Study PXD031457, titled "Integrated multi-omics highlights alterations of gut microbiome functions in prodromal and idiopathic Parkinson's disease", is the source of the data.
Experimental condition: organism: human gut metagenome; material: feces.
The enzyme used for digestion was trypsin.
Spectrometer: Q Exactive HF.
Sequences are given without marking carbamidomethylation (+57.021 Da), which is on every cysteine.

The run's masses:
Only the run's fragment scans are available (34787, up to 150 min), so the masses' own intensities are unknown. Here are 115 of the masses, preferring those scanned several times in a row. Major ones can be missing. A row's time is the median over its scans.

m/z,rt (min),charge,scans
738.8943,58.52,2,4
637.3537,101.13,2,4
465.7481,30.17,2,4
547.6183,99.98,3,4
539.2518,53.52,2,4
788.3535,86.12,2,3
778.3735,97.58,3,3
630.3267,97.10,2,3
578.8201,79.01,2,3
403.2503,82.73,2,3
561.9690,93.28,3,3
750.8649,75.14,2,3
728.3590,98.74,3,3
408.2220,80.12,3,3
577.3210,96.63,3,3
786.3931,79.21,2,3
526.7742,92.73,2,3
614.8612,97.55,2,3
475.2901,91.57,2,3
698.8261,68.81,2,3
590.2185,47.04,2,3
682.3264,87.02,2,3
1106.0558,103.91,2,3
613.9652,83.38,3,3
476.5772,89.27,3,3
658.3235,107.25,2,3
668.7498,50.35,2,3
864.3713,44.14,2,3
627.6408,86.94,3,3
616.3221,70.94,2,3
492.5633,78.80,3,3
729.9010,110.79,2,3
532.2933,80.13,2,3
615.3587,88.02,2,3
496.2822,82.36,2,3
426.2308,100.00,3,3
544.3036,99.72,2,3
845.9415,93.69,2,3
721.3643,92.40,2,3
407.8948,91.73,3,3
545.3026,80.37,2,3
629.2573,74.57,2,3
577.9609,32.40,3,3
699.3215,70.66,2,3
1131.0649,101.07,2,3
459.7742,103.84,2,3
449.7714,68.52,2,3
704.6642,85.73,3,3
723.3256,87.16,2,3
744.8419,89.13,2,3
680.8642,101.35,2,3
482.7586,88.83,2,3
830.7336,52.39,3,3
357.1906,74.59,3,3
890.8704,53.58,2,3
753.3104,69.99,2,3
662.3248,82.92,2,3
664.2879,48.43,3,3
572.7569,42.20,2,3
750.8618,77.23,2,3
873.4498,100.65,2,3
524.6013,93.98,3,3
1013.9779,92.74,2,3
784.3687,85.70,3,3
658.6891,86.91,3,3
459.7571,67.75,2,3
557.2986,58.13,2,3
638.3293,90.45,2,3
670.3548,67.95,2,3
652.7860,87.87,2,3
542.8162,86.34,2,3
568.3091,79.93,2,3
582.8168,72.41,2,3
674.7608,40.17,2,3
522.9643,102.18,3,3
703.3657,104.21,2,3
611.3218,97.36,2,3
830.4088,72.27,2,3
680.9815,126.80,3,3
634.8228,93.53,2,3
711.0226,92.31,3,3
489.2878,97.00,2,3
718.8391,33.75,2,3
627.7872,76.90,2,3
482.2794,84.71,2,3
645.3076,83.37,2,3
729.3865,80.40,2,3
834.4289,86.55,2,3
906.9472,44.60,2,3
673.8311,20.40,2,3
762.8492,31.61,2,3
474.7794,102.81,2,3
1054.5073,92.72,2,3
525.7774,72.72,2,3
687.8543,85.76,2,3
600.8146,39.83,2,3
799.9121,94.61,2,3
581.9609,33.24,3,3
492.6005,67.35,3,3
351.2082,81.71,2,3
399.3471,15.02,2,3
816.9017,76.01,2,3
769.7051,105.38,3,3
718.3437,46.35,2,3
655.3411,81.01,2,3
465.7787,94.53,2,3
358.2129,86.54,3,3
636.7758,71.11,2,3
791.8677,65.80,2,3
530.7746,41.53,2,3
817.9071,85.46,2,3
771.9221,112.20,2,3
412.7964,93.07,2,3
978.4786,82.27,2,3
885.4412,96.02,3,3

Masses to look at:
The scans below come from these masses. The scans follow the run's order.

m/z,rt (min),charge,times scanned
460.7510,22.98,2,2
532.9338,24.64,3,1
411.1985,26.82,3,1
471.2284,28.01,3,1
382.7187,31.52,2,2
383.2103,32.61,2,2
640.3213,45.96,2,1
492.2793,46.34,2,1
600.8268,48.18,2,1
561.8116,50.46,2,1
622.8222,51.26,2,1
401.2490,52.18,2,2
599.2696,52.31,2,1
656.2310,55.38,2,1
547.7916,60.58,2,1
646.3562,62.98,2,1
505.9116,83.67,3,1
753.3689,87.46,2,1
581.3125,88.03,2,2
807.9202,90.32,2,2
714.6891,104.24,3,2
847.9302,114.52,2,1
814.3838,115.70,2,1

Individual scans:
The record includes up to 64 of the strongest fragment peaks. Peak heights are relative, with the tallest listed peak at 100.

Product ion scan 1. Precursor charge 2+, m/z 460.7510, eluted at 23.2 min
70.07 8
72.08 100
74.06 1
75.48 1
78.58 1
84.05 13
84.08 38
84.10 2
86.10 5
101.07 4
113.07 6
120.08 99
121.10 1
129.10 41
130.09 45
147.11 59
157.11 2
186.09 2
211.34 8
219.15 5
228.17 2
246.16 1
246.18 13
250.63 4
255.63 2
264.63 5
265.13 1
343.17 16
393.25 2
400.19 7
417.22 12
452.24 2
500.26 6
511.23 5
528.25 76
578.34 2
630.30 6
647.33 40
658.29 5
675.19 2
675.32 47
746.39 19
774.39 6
Matches:
- RADGQFVK (0.99)
Fragment matches: 72.08 is imm. V; 84.05 is imm. Q-NH3; 84.08 is imm. K-NH3; 101.07 is imm. Q; 120.08 is imm. F; 129.10 is y1-H2O; 130.09 is y1-NH3; 147.11 is y1; 186.09 is int(GQ); 228.17 is y2-H2O; 246.18 is y2; 255.63 is b5-H2O++; 264.63 is b5++; 265.13 is b5++ isotope; 343.17 is b3; 393.25 is y3; 400.19 is b4; 452.24 is prec-NH3++; 500.26 is a5; 511.23 is b5-NH3; 528.25 is b5; 647.33 is a6; 658.29 is b6-NH3; 675.32 is b6; 746.39 is a7; 774.39 is b7

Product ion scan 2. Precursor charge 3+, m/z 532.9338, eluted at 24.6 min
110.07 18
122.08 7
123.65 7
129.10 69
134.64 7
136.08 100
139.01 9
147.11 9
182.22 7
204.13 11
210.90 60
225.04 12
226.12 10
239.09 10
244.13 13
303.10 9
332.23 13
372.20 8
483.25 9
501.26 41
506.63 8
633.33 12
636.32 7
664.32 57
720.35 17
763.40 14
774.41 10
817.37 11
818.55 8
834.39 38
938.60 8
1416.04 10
Matches:
- KGDTVYVNSGEDKGK (0.99)
Fragment matches: 129.10 is y1-H2O; 136.08 is imm. Y; 147.11 is y1; 204.13 is y2; 244.13 is int(DK); 332.23 is y3; 483.25 is b5-H2O; 501.26 is b5; 633.33 is y6; 664.32 is b6; 720.35 is y7; 763.40 is b7; 817.37 is y8-NH3; 834.39 is y8

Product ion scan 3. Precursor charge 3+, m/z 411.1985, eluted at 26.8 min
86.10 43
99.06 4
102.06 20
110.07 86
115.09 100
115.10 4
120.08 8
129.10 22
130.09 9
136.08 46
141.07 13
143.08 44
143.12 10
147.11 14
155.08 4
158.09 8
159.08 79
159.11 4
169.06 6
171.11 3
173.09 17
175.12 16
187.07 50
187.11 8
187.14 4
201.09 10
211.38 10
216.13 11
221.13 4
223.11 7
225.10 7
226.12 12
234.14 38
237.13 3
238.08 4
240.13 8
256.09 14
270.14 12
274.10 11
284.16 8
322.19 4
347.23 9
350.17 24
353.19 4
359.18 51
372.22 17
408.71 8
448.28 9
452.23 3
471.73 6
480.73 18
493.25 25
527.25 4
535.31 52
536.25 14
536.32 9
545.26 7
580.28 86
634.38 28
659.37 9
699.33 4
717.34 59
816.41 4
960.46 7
Matches:
- AAEGSVHSGNFR (0.99)
Fragment matches: 102.06 is imm. E; 110.07 is imm. H; 115.09 is a2; 120.08 is imm. F; 143.08 is b2; 158.09 is y1-NH3; 159.08 is int(EG-CO); 159.11 is int(SV-CO); 169.06 is int(EG-H2O); 173.09 is int(AE-CO); 175.12 is y1; 187.07 is int(EG); 187.11 is int(SV); 201.09 is int(AE); 225.10 is int(HS); 237.13 is int(VH); 256.09 is int(EGS-H2O); 274.10 is int(EGS); 322.19 is y2; 350.17 is y6-H2O++; 359.18 is y6++; 408.71 is y7++; 452.23 is y8++; 471.73 is y9-H2O++; 480.73 is y9++; 493.25 is y4; 536.25 is y10-H2O++; 545.26 is y10++; 580.28 is y5; 699.33 is y6-H2O; 717.34 is y6; 816.41 is y7; 960.46 is y9

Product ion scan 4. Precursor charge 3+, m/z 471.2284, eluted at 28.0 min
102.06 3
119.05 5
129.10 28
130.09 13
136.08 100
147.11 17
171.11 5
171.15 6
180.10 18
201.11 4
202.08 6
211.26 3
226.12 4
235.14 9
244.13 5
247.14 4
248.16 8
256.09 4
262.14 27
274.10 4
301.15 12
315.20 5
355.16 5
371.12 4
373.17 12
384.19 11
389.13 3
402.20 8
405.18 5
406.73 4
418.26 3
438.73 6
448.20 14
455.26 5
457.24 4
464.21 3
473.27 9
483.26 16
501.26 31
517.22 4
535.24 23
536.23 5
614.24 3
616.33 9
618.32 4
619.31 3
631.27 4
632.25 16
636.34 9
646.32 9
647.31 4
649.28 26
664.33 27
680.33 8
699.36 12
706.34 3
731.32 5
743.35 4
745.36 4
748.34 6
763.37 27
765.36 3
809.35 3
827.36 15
Against scan 2, the neutral mass is about 185.12 Da lighter. The peaks in common include that scan's b5, b6 and y1. Shifted by that mass: that scan's y6 to 448.20 (y4 here), y7 to 535.24 (y5 here), y8 to 649.28 (y6 here).
Matches:
- KGDTVYVNSGEDK (0.99)
Fragment matches: 102.06 is imm. E; 129.10 is y1-H2O; 130.09 is y1-NH3; 136.08 is imm. Y; 147.11 is y1; 202.08 is int(NS); 244.13 is y2-H2O; 256.09 is int(GDT-H2O); 262.14 is y2; 274.10 is int(GDT); 301.15 is b3; 373.17 is y3-H2O; 384.19 is b4-H2O; 389.13 is int(SGED); 402.20 is b4; 448.20 is y4; 464.21 is int(YVNS); 473.27 is a5; 483.26 is b5-H2O; 501.26 is b5; 517.22 is y5-H2O; 535.24 is y5; 536.23 is y5 isotope; 631.27 is y6-H2O; 632.25 is y6-NH3; 636.34 is a6; 646.32 is b6-H2O; 647.31 is b6-H2O isotope; 649.28 is y6; 664.33 is b6; 706.34 is prec++; 731.32 is y7-NH3; 748.34 is y7

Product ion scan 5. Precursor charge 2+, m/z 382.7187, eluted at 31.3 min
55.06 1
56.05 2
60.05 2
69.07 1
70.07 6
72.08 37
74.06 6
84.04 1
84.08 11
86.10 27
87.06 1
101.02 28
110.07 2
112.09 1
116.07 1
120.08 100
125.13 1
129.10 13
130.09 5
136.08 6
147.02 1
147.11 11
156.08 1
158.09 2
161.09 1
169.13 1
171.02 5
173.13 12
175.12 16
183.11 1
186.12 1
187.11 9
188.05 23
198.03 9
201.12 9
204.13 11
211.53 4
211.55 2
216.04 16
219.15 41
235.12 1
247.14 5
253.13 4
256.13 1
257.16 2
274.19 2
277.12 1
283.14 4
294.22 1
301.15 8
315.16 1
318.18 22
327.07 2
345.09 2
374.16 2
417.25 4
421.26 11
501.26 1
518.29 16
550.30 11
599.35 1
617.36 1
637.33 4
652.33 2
Matches:
- FVTVNGK (0.95)
Fragment matches: 72.08 is imm. V; 74.06 is imm. T; 84.08 is imm. K-NH3; 87.06 is imm. N; 120.08 is imm. F; 129.10 is y1-H2O; 130.09 is y1-NH3; 147.11 is y1; 173.13 is int(VT-CO); 183.11 is int(VT-H2O); 186.12 is y2-H2O; 187.11 is y2-NH3; 201.12 is int(VT); 204.13 is y2; 219.15 is a2; 247.14 is b2; 301.15 is y3-NH3; 315.16 is int(TVN); 318.18 is y3; 417.25 is y4; 501.26 is y5-NH3; 518.29 is y5; 599.35 is y6-H2O; 617.36 is y6

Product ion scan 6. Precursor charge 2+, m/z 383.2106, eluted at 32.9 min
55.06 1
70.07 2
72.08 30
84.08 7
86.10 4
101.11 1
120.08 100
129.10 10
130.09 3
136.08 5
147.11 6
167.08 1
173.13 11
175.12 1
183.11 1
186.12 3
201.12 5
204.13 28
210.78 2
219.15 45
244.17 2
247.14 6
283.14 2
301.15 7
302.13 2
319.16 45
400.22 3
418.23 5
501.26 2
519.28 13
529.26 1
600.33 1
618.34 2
Relative to scan 5, this peptide measures about 0.98 Da heavier. Recurring here: scan 5's b2, y1 and y2. Shifted by that mass: scan 5's y3 to 319.16, y4 to 418.23, y5 to 519.28, y6 to 618.34.
Matches:
- FVTVN[+0.9840]GK (0.95)
Fragment matches: 72.08 is imm. V; 84.08 is imm. K-NH3; 101.11 is imm. K; 120.08 is imm. F; 129.10 is y1-H2O; 130.09 is y1-NH3; 147.11 is y1; 173.13 is int(VT-CO); 183.11 is int(VT-H2O); 186.12 is y2-H2O; 201.12 is int(VT); 204.13 is y2; 219.15 is a2; 247.14 is b2; 301.15 is y3-H2O; 302.13 is y3-NH3; 319.16 is y3; 400.22 is y4-H2O; 418.23 is y4; 501.26 is y5-H2O; 519.28 is y5; 600.33 is y6-H2O; 618.34 is y6

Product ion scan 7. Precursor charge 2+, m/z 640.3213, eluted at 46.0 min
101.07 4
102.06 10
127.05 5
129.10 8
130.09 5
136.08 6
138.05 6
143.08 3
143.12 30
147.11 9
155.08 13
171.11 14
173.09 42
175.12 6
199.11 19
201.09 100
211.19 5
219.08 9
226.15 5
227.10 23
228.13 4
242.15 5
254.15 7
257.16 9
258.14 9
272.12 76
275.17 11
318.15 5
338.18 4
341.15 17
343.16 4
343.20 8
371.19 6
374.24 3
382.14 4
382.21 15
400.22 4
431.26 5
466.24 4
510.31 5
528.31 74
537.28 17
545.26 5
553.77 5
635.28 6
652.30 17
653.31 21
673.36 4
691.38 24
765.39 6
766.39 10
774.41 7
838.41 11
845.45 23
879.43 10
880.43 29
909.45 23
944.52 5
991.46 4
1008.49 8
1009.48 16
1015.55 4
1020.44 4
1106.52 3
Matches:
- AEAVAM[+15.9949]YPGVQK (0.99)
Fragment matches: 101.07 is imm. Q; 102.06 is imm. E; 129.10 is y1-H2O; 130.09 is y1-NH3; 136.08 is imm. Y; 143.12 is int(AV-CO); 147.11 is y1; 155.08 is int(PG); 171.11 is int(AV); 173.09 is a2; 201.09 is b2; 219.08 is int(AM[+15.9949]); 228.13 is int(VQ); 242.15 is int(AVA); 254.15 is int(PGV); 257.16 is y2-H2O; 258.14 is y2-NH3; 272.12 is b3; 275.17 is y2; 318.15 is int(VAM[+15.9949]); 343.20 is a4; 371.19 is b4; 374.24 is y3; 382.14 is int(AM[+15.9949]Y); 382.21 is int(PGVQ); 431.26 is y4; 528.31 is y5; 691.38 is y6; 774.41 is y7-CH4SO; 838.41 is y7; 845.45 is y8-CH4SO; 909.45 is y8; 944.52 is y9-CH4SO; 1015.55 is y10-CH4SO

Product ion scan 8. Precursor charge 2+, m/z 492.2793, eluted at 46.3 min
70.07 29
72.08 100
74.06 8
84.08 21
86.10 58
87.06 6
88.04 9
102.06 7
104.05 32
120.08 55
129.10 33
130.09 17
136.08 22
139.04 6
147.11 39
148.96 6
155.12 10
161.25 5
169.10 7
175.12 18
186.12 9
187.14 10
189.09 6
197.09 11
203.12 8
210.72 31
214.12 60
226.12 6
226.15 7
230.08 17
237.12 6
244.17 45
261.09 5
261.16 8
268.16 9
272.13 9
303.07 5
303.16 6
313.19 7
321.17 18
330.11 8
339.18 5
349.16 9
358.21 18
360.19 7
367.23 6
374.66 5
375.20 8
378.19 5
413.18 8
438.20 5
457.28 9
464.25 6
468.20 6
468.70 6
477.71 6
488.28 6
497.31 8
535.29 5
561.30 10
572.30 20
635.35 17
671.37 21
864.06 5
Matches:
- VNVVDVNPK (0.98)
Fragment matches: 70.07 is imm. P; 72.08 is imm. V; 84.08 is imm. K-NH3; 87.06 is imm. N; 88.04 is imm. D; 129.10 is y1-H2O; 130.09 is y1-NH3; 147.11 is y1; 186.12 is a2; 197.09 is b2-NH3; 214.12 is b2; 226.15 is y2-H2O; 244.17 is y2; 313.19 is b3; 358.21 is y3; 457.28 is y4; 572.30 is y5; 671.37 is y6

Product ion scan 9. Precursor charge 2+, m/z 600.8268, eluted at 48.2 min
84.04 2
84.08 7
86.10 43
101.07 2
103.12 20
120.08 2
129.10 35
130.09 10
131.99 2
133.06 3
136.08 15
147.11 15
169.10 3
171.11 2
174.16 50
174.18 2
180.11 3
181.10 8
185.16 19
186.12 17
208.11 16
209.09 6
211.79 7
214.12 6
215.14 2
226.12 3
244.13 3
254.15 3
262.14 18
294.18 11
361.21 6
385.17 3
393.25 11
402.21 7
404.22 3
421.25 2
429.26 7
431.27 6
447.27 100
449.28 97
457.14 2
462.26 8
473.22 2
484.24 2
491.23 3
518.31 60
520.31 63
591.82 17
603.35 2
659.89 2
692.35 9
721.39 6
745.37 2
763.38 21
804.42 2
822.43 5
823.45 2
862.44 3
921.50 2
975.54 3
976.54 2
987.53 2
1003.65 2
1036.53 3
Matches:
- QPLVATETVDK (0.98)
Fragment matches: 84.04 is imm. E-H2O; 84.08 is imm. K-NH3; 86.10 is imm. L/I; 101.07 is a1; 129.10 is y1-H2O; 130.09 is y1-NH3; 147.11 is y1; 208.11 is b2-H2O; 209.09 is b2-NH3; 226.12 is b2; 244.13 is y2-H2O; 262.14 is y2; 361.21 is y3; 421.25 is b4-NH3; 462.26 is y4; 591.82 is prec-H2O++; 692.35 is y6; 721.39 is b7-H2O; 745.37 is y7-H2O; 763.38 is y7; 822.43 is b8-H2O; 921.50 is b9-H2O; 975.54 is y9; 976.54 is y9 isotope; 1036.53 is b10-H2O

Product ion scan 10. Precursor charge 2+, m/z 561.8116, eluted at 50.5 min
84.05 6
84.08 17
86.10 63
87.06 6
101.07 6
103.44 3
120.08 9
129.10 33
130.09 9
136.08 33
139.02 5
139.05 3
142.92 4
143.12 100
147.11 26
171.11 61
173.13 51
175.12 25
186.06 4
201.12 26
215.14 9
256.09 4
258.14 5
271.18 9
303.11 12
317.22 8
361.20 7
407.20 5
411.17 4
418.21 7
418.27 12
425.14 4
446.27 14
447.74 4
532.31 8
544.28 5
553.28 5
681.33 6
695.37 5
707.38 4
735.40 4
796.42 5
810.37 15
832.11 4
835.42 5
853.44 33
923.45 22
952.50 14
Matches:
- AVVGTYNTGIK (0.99)
Fragment matches: 84.08 is imm. K-NH3; 86.10 is imm. L/I; 87.06 is imm. N; 129.10 is y1-H2O; 130.09 is y1-NH3; 136.08 is imm. Y; 143.12 is a2; 147.11 is y1; 171.11 is b2; 258.14 is y5-NH3++; 317.22 is y3; 418.21 is y8-H2O++; 418.27 is y4; 532.31 is y5; 695.37 is y6; 796.42 is y7; 835.42 is y8-H2O; 853.44 is y8; 952.50 is y9

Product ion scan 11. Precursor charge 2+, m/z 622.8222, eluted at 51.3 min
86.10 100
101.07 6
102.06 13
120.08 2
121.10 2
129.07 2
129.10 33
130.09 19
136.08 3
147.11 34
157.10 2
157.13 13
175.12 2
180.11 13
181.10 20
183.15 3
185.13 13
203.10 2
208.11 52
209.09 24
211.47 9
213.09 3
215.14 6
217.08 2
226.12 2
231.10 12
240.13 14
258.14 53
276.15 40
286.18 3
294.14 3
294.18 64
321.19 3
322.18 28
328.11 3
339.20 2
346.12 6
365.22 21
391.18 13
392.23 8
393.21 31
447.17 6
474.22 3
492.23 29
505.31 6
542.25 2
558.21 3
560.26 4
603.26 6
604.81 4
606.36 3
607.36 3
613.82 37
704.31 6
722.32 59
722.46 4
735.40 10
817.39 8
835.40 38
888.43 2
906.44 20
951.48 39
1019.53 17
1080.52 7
Matches: no peptide assigned

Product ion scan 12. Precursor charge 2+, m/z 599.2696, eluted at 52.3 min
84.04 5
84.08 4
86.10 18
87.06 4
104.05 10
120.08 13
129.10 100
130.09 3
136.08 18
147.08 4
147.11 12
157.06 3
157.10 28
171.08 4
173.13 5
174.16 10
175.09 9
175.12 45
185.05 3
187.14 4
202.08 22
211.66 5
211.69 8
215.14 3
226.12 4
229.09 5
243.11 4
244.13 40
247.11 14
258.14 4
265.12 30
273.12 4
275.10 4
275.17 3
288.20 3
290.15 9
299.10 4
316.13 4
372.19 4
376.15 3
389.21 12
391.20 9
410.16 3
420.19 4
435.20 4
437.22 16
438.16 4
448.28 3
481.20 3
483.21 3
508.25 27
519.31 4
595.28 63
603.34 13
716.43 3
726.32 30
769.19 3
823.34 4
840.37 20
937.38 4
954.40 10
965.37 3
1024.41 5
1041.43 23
Matches:
- GVSNNMSAFDR (0.99)
Fragment matches: 87.06 is imm. N; 104.05 is imm. M; 120.08 is imm. F; 129.10 is a2; 157.10 is b2; 175.12 is y1; 202.08 is int(SN); 226.12 is b3-H2O; 229.09 is int(NN); 244.13 is b3; 273.12 is y2-NH3; 290.15 is y2; 316.13 is int(SNN); 420.19 is y3-NH3; 437.22 is y3; 508.25 is y4; 595.28 is y5; 726.32 is y6; 823.34 is y7-NH3; 840.37 is y7; 937.38 is y8-NH3; 954.40 is y8; 1024.41 is y9-NH3; 1041.43 is y9

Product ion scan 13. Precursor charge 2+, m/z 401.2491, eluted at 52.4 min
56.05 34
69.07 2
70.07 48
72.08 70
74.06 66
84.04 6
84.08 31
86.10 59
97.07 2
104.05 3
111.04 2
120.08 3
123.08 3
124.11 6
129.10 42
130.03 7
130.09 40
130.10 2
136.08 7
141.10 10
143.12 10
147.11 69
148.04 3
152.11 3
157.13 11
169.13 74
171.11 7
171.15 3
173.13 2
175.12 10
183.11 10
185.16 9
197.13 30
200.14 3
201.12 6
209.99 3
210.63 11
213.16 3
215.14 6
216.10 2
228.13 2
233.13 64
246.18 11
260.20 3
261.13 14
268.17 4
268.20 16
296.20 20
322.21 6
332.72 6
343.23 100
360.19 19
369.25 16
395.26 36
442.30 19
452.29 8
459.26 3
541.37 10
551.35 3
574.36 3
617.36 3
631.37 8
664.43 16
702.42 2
Matches:
- M[+15.9949]IVVPVK (0.99)
Fragment matches: 70.07 is imm. P; 72.08 is imm. V; 84.08 is imm. K-NH3; 86.10 is imm. L/I; 104.05 is imm. M; 129.10 is y1-H2O; 130.09 is y1-NH3; 147.11 is y1; 185.16 is int(IV-CO); 197.13 is b2-CH4SO; 213.16 is int(IV); 233.13 is a2; 246.18 is y2; 261.13 is b2; 296.20 is b3-CH4SO; 343.23 is y3; 360.19 is b3; 369.25 is prec-CH4SO++; 395.26 is b4-CH4SO; 442.30 is y4; 459.26 is b4; 541.37 is y5

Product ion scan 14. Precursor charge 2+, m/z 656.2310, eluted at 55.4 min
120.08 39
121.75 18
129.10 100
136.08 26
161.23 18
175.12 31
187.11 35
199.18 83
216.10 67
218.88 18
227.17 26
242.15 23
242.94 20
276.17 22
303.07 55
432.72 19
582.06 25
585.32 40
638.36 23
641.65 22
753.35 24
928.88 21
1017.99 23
Matches: no confident match

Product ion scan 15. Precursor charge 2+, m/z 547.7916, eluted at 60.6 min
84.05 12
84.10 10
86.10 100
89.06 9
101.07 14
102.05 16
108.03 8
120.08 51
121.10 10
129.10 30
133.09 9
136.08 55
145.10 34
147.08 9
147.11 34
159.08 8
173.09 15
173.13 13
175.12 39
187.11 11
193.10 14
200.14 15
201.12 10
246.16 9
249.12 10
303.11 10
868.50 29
Matches: unassigned

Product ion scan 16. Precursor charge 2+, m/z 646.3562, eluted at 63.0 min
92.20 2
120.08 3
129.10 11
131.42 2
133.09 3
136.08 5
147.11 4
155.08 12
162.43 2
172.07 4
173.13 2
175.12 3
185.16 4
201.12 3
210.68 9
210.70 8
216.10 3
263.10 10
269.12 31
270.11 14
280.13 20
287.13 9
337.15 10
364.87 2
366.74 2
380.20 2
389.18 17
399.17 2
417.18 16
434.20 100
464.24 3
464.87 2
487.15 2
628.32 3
Matches: no confident match

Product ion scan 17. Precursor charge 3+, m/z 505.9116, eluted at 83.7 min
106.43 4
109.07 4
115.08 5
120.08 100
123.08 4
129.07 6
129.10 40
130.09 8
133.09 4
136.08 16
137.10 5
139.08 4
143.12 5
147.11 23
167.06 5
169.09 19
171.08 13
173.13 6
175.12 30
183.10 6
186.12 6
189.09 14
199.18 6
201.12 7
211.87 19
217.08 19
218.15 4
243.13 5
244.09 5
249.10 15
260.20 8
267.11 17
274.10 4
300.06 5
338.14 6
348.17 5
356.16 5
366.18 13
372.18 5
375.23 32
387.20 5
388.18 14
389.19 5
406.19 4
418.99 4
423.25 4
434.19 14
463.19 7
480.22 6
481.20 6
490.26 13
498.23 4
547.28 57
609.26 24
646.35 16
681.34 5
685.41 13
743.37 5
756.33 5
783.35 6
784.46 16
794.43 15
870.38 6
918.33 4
Matches:
- EHVDQFNVGDTVR (0.99)
Fragment matches: 120.08 is imm. F; 173.13 is int(TV-CO); 175.12 is y1; 189.09 is int(DT-CO); 201.12 is int(TV); 217.08 is int(DT); 244.09 is int(DQ); 249.10 is b2-H2O; 267.11 is b2; 274.10 is int(GDT); 348.17 is b3-H2O; 366.18 is b3; 375.23 is y3; 463.19 is b4-H2O; 480.22 is int(HVDQ); 481.20 is b4; 490.26 is y4; 547.28 is y5; 609.26 is b5; 646.35 is y6; 743.37 is y7-NH3; 756.33 is b6; 870.38 is b7

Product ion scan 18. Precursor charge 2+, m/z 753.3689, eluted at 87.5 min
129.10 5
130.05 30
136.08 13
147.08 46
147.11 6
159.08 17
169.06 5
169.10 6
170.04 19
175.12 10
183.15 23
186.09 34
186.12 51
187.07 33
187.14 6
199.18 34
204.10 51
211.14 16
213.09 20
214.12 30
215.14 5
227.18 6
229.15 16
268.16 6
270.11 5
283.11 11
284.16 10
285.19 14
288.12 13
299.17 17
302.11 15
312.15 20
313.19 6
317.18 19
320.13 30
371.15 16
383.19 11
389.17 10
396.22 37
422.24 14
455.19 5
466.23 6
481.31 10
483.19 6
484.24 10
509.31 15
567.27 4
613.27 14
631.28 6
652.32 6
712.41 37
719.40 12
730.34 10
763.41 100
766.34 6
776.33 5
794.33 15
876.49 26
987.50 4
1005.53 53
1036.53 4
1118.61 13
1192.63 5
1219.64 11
Matches:
- ATM[+15.9949]YPDVPIGQLGQ (0.90)
Fragment matches: 130.05 is y1-NH3; 136.08 is imm. Y; 147.08 is y1; 186.09 is y2-H2O; 187.07 is y2-NH3; 204.10 is y2; 268.16 is int(PIG); 299.17 is y3-H2O; 302.11 is b3-H2O; 312.15 is int(PDV); 317.18 is y3; 320.13 is b3; 396.22 is int(PIGQ); 455.19 is a4; 483.19 is b4; 509.31 is int(PIGQL); 631.28 is b6-CH4SO; 730.34 is b7-CH4SO; 766.34 is a7; 776.33 is b7-H2O; 794.33 is b7; 1005.53 is y10-H2O

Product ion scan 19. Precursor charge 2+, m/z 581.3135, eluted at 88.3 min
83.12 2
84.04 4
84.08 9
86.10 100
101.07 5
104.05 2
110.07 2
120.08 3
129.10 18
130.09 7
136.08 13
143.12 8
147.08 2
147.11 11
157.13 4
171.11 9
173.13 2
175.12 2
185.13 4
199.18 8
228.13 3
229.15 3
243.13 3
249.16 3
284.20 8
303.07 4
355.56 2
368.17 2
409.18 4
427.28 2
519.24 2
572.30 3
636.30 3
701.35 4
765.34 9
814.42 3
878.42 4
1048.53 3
Matches:
- IGIIENLM[+15.9949]DK (0.99)
Fragment matches: 84.04 is imm. E-H2O; 84.08 is imm. K-NH3; 86.10 is imm. L/I; 104.05 is imm. M; 129.10 is y1-H2O; 130.09 is y1-NH3; 143.12 is a2; 147.11 is y1; 171.11 is b2; 228.13 is int(NL); 243.13 is int(IE); 284.20 is b3; 409.18 is y3; 572.30 is prec-H2O++; 636.30 is y5; 701.35 is y6-CH4SO; 765.34 is y6; 814.42 is y7-CH4SO; 878.42 is y7; 1048.53 is y9

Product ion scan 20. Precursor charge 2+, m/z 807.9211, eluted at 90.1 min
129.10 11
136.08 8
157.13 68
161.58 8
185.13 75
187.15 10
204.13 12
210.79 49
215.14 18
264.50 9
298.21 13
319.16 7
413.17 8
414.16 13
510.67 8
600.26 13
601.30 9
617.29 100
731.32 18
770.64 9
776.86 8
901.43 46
Matches:
- AILTSDLGLNPSNDGK (0.99)
Fragment matches: 129.10 is y1-H2O; 157.13 is a2; 185.13 is b2; 187.15 is int(LT-CO); 204.13 is y2; 215.14 is int(LT); 298.21 is b3; 319.16 is y3; 413.17 is int(NPSN); 414.16 is int(PSND); 600.26 is y6-NH3; 601.30 is b6; 617.29 is y6; 731.32 is y7; 901.43 is y9

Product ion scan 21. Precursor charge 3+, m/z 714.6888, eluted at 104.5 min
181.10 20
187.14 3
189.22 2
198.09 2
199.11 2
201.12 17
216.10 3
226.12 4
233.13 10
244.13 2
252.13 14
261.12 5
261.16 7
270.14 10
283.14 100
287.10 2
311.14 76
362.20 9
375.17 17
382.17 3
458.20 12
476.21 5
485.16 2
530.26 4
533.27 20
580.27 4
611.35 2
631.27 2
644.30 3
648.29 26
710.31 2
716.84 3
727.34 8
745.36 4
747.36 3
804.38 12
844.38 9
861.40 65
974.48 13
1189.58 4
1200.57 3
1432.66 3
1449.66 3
Matches: none found

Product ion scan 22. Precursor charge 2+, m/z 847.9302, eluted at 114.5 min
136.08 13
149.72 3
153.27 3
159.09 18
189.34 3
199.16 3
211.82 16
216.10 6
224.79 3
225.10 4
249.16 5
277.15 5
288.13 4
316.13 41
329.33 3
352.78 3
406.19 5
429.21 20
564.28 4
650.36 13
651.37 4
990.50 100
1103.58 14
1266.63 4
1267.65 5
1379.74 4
Matches:
- WELYIPQDLAYGAR (0.90)
Fragment matches: 136.08 is imm. Y; 159.09 is imm. W; 249.16 is int(LY-CO); 277.15 is int(LY); 288.13 is a2; 316.13 is b2; 406.19 is int(ELY); 429.21 is b3; 650.36 is y6; 990.50 is y9; 1103.58 is y10; 1266.63 is y11; 1379.74 is y12

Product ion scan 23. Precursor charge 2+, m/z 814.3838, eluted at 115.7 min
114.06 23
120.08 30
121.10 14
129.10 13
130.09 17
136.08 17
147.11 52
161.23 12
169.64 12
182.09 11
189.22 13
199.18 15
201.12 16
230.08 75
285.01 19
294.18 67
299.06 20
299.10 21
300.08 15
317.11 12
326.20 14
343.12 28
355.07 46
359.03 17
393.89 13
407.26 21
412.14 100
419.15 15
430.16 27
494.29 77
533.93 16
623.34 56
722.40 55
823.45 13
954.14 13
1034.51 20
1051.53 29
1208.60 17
Matches:
- [+42.0106]-ADNSFNNTVESLFK (0.99)
Fragment matches: 114.06 is b1; 120.08 is imm. F; 129.10 is y1-H2O; 130.09 is y1-NH3; 147.11 is y1; 201.12 is int(TV); 230.08 is int(DN); 294.18 is y2; 299.10 is int(DNS-H2O); 317.11 is int(DNS); 343.12 is b3; 407.26 is y3; 412.14 is b4-H2O; 430.16 is b4; 494.29 is y4; 623.34 is y5; 722.40 is y6; 823.45 is y7; 1034.51 is y9-NH3; 1051.53 is y9

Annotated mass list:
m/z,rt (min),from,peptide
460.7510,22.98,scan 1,RADGQFVK
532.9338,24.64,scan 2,KGDTVYVNSGEDKGK
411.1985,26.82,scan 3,AAEGSVHSGNFR
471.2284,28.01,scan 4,KGDTVYVNSGEDK
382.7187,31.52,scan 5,FVTVNGK
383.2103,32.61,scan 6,FVTVN[+0.9840]GK
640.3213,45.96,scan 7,AEAVAM[+15.9949]YPGVQK
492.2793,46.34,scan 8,VNVVDVNPK
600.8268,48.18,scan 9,QPLVATETVDK
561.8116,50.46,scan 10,AVVGTYNTGIK
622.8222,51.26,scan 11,unknown
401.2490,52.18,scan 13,M[+15.9949]IVVPVK
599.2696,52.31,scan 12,GVSNNMSAFDR
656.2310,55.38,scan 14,unknown
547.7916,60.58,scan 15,unknown
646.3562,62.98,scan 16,unknown
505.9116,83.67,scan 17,EHVDQFNVGDTVR
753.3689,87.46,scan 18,ATM[+15.9949]YPDVPIGQLGQ
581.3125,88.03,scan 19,IGIIENLM[+15.9949]DK
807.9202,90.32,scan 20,AILTSDLGLNPSNDGK
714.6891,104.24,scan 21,unknown
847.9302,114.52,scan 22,WELYIPQDLAYGAR
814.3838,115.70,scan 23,[+42.0106]-ADNSFNNTVESLFK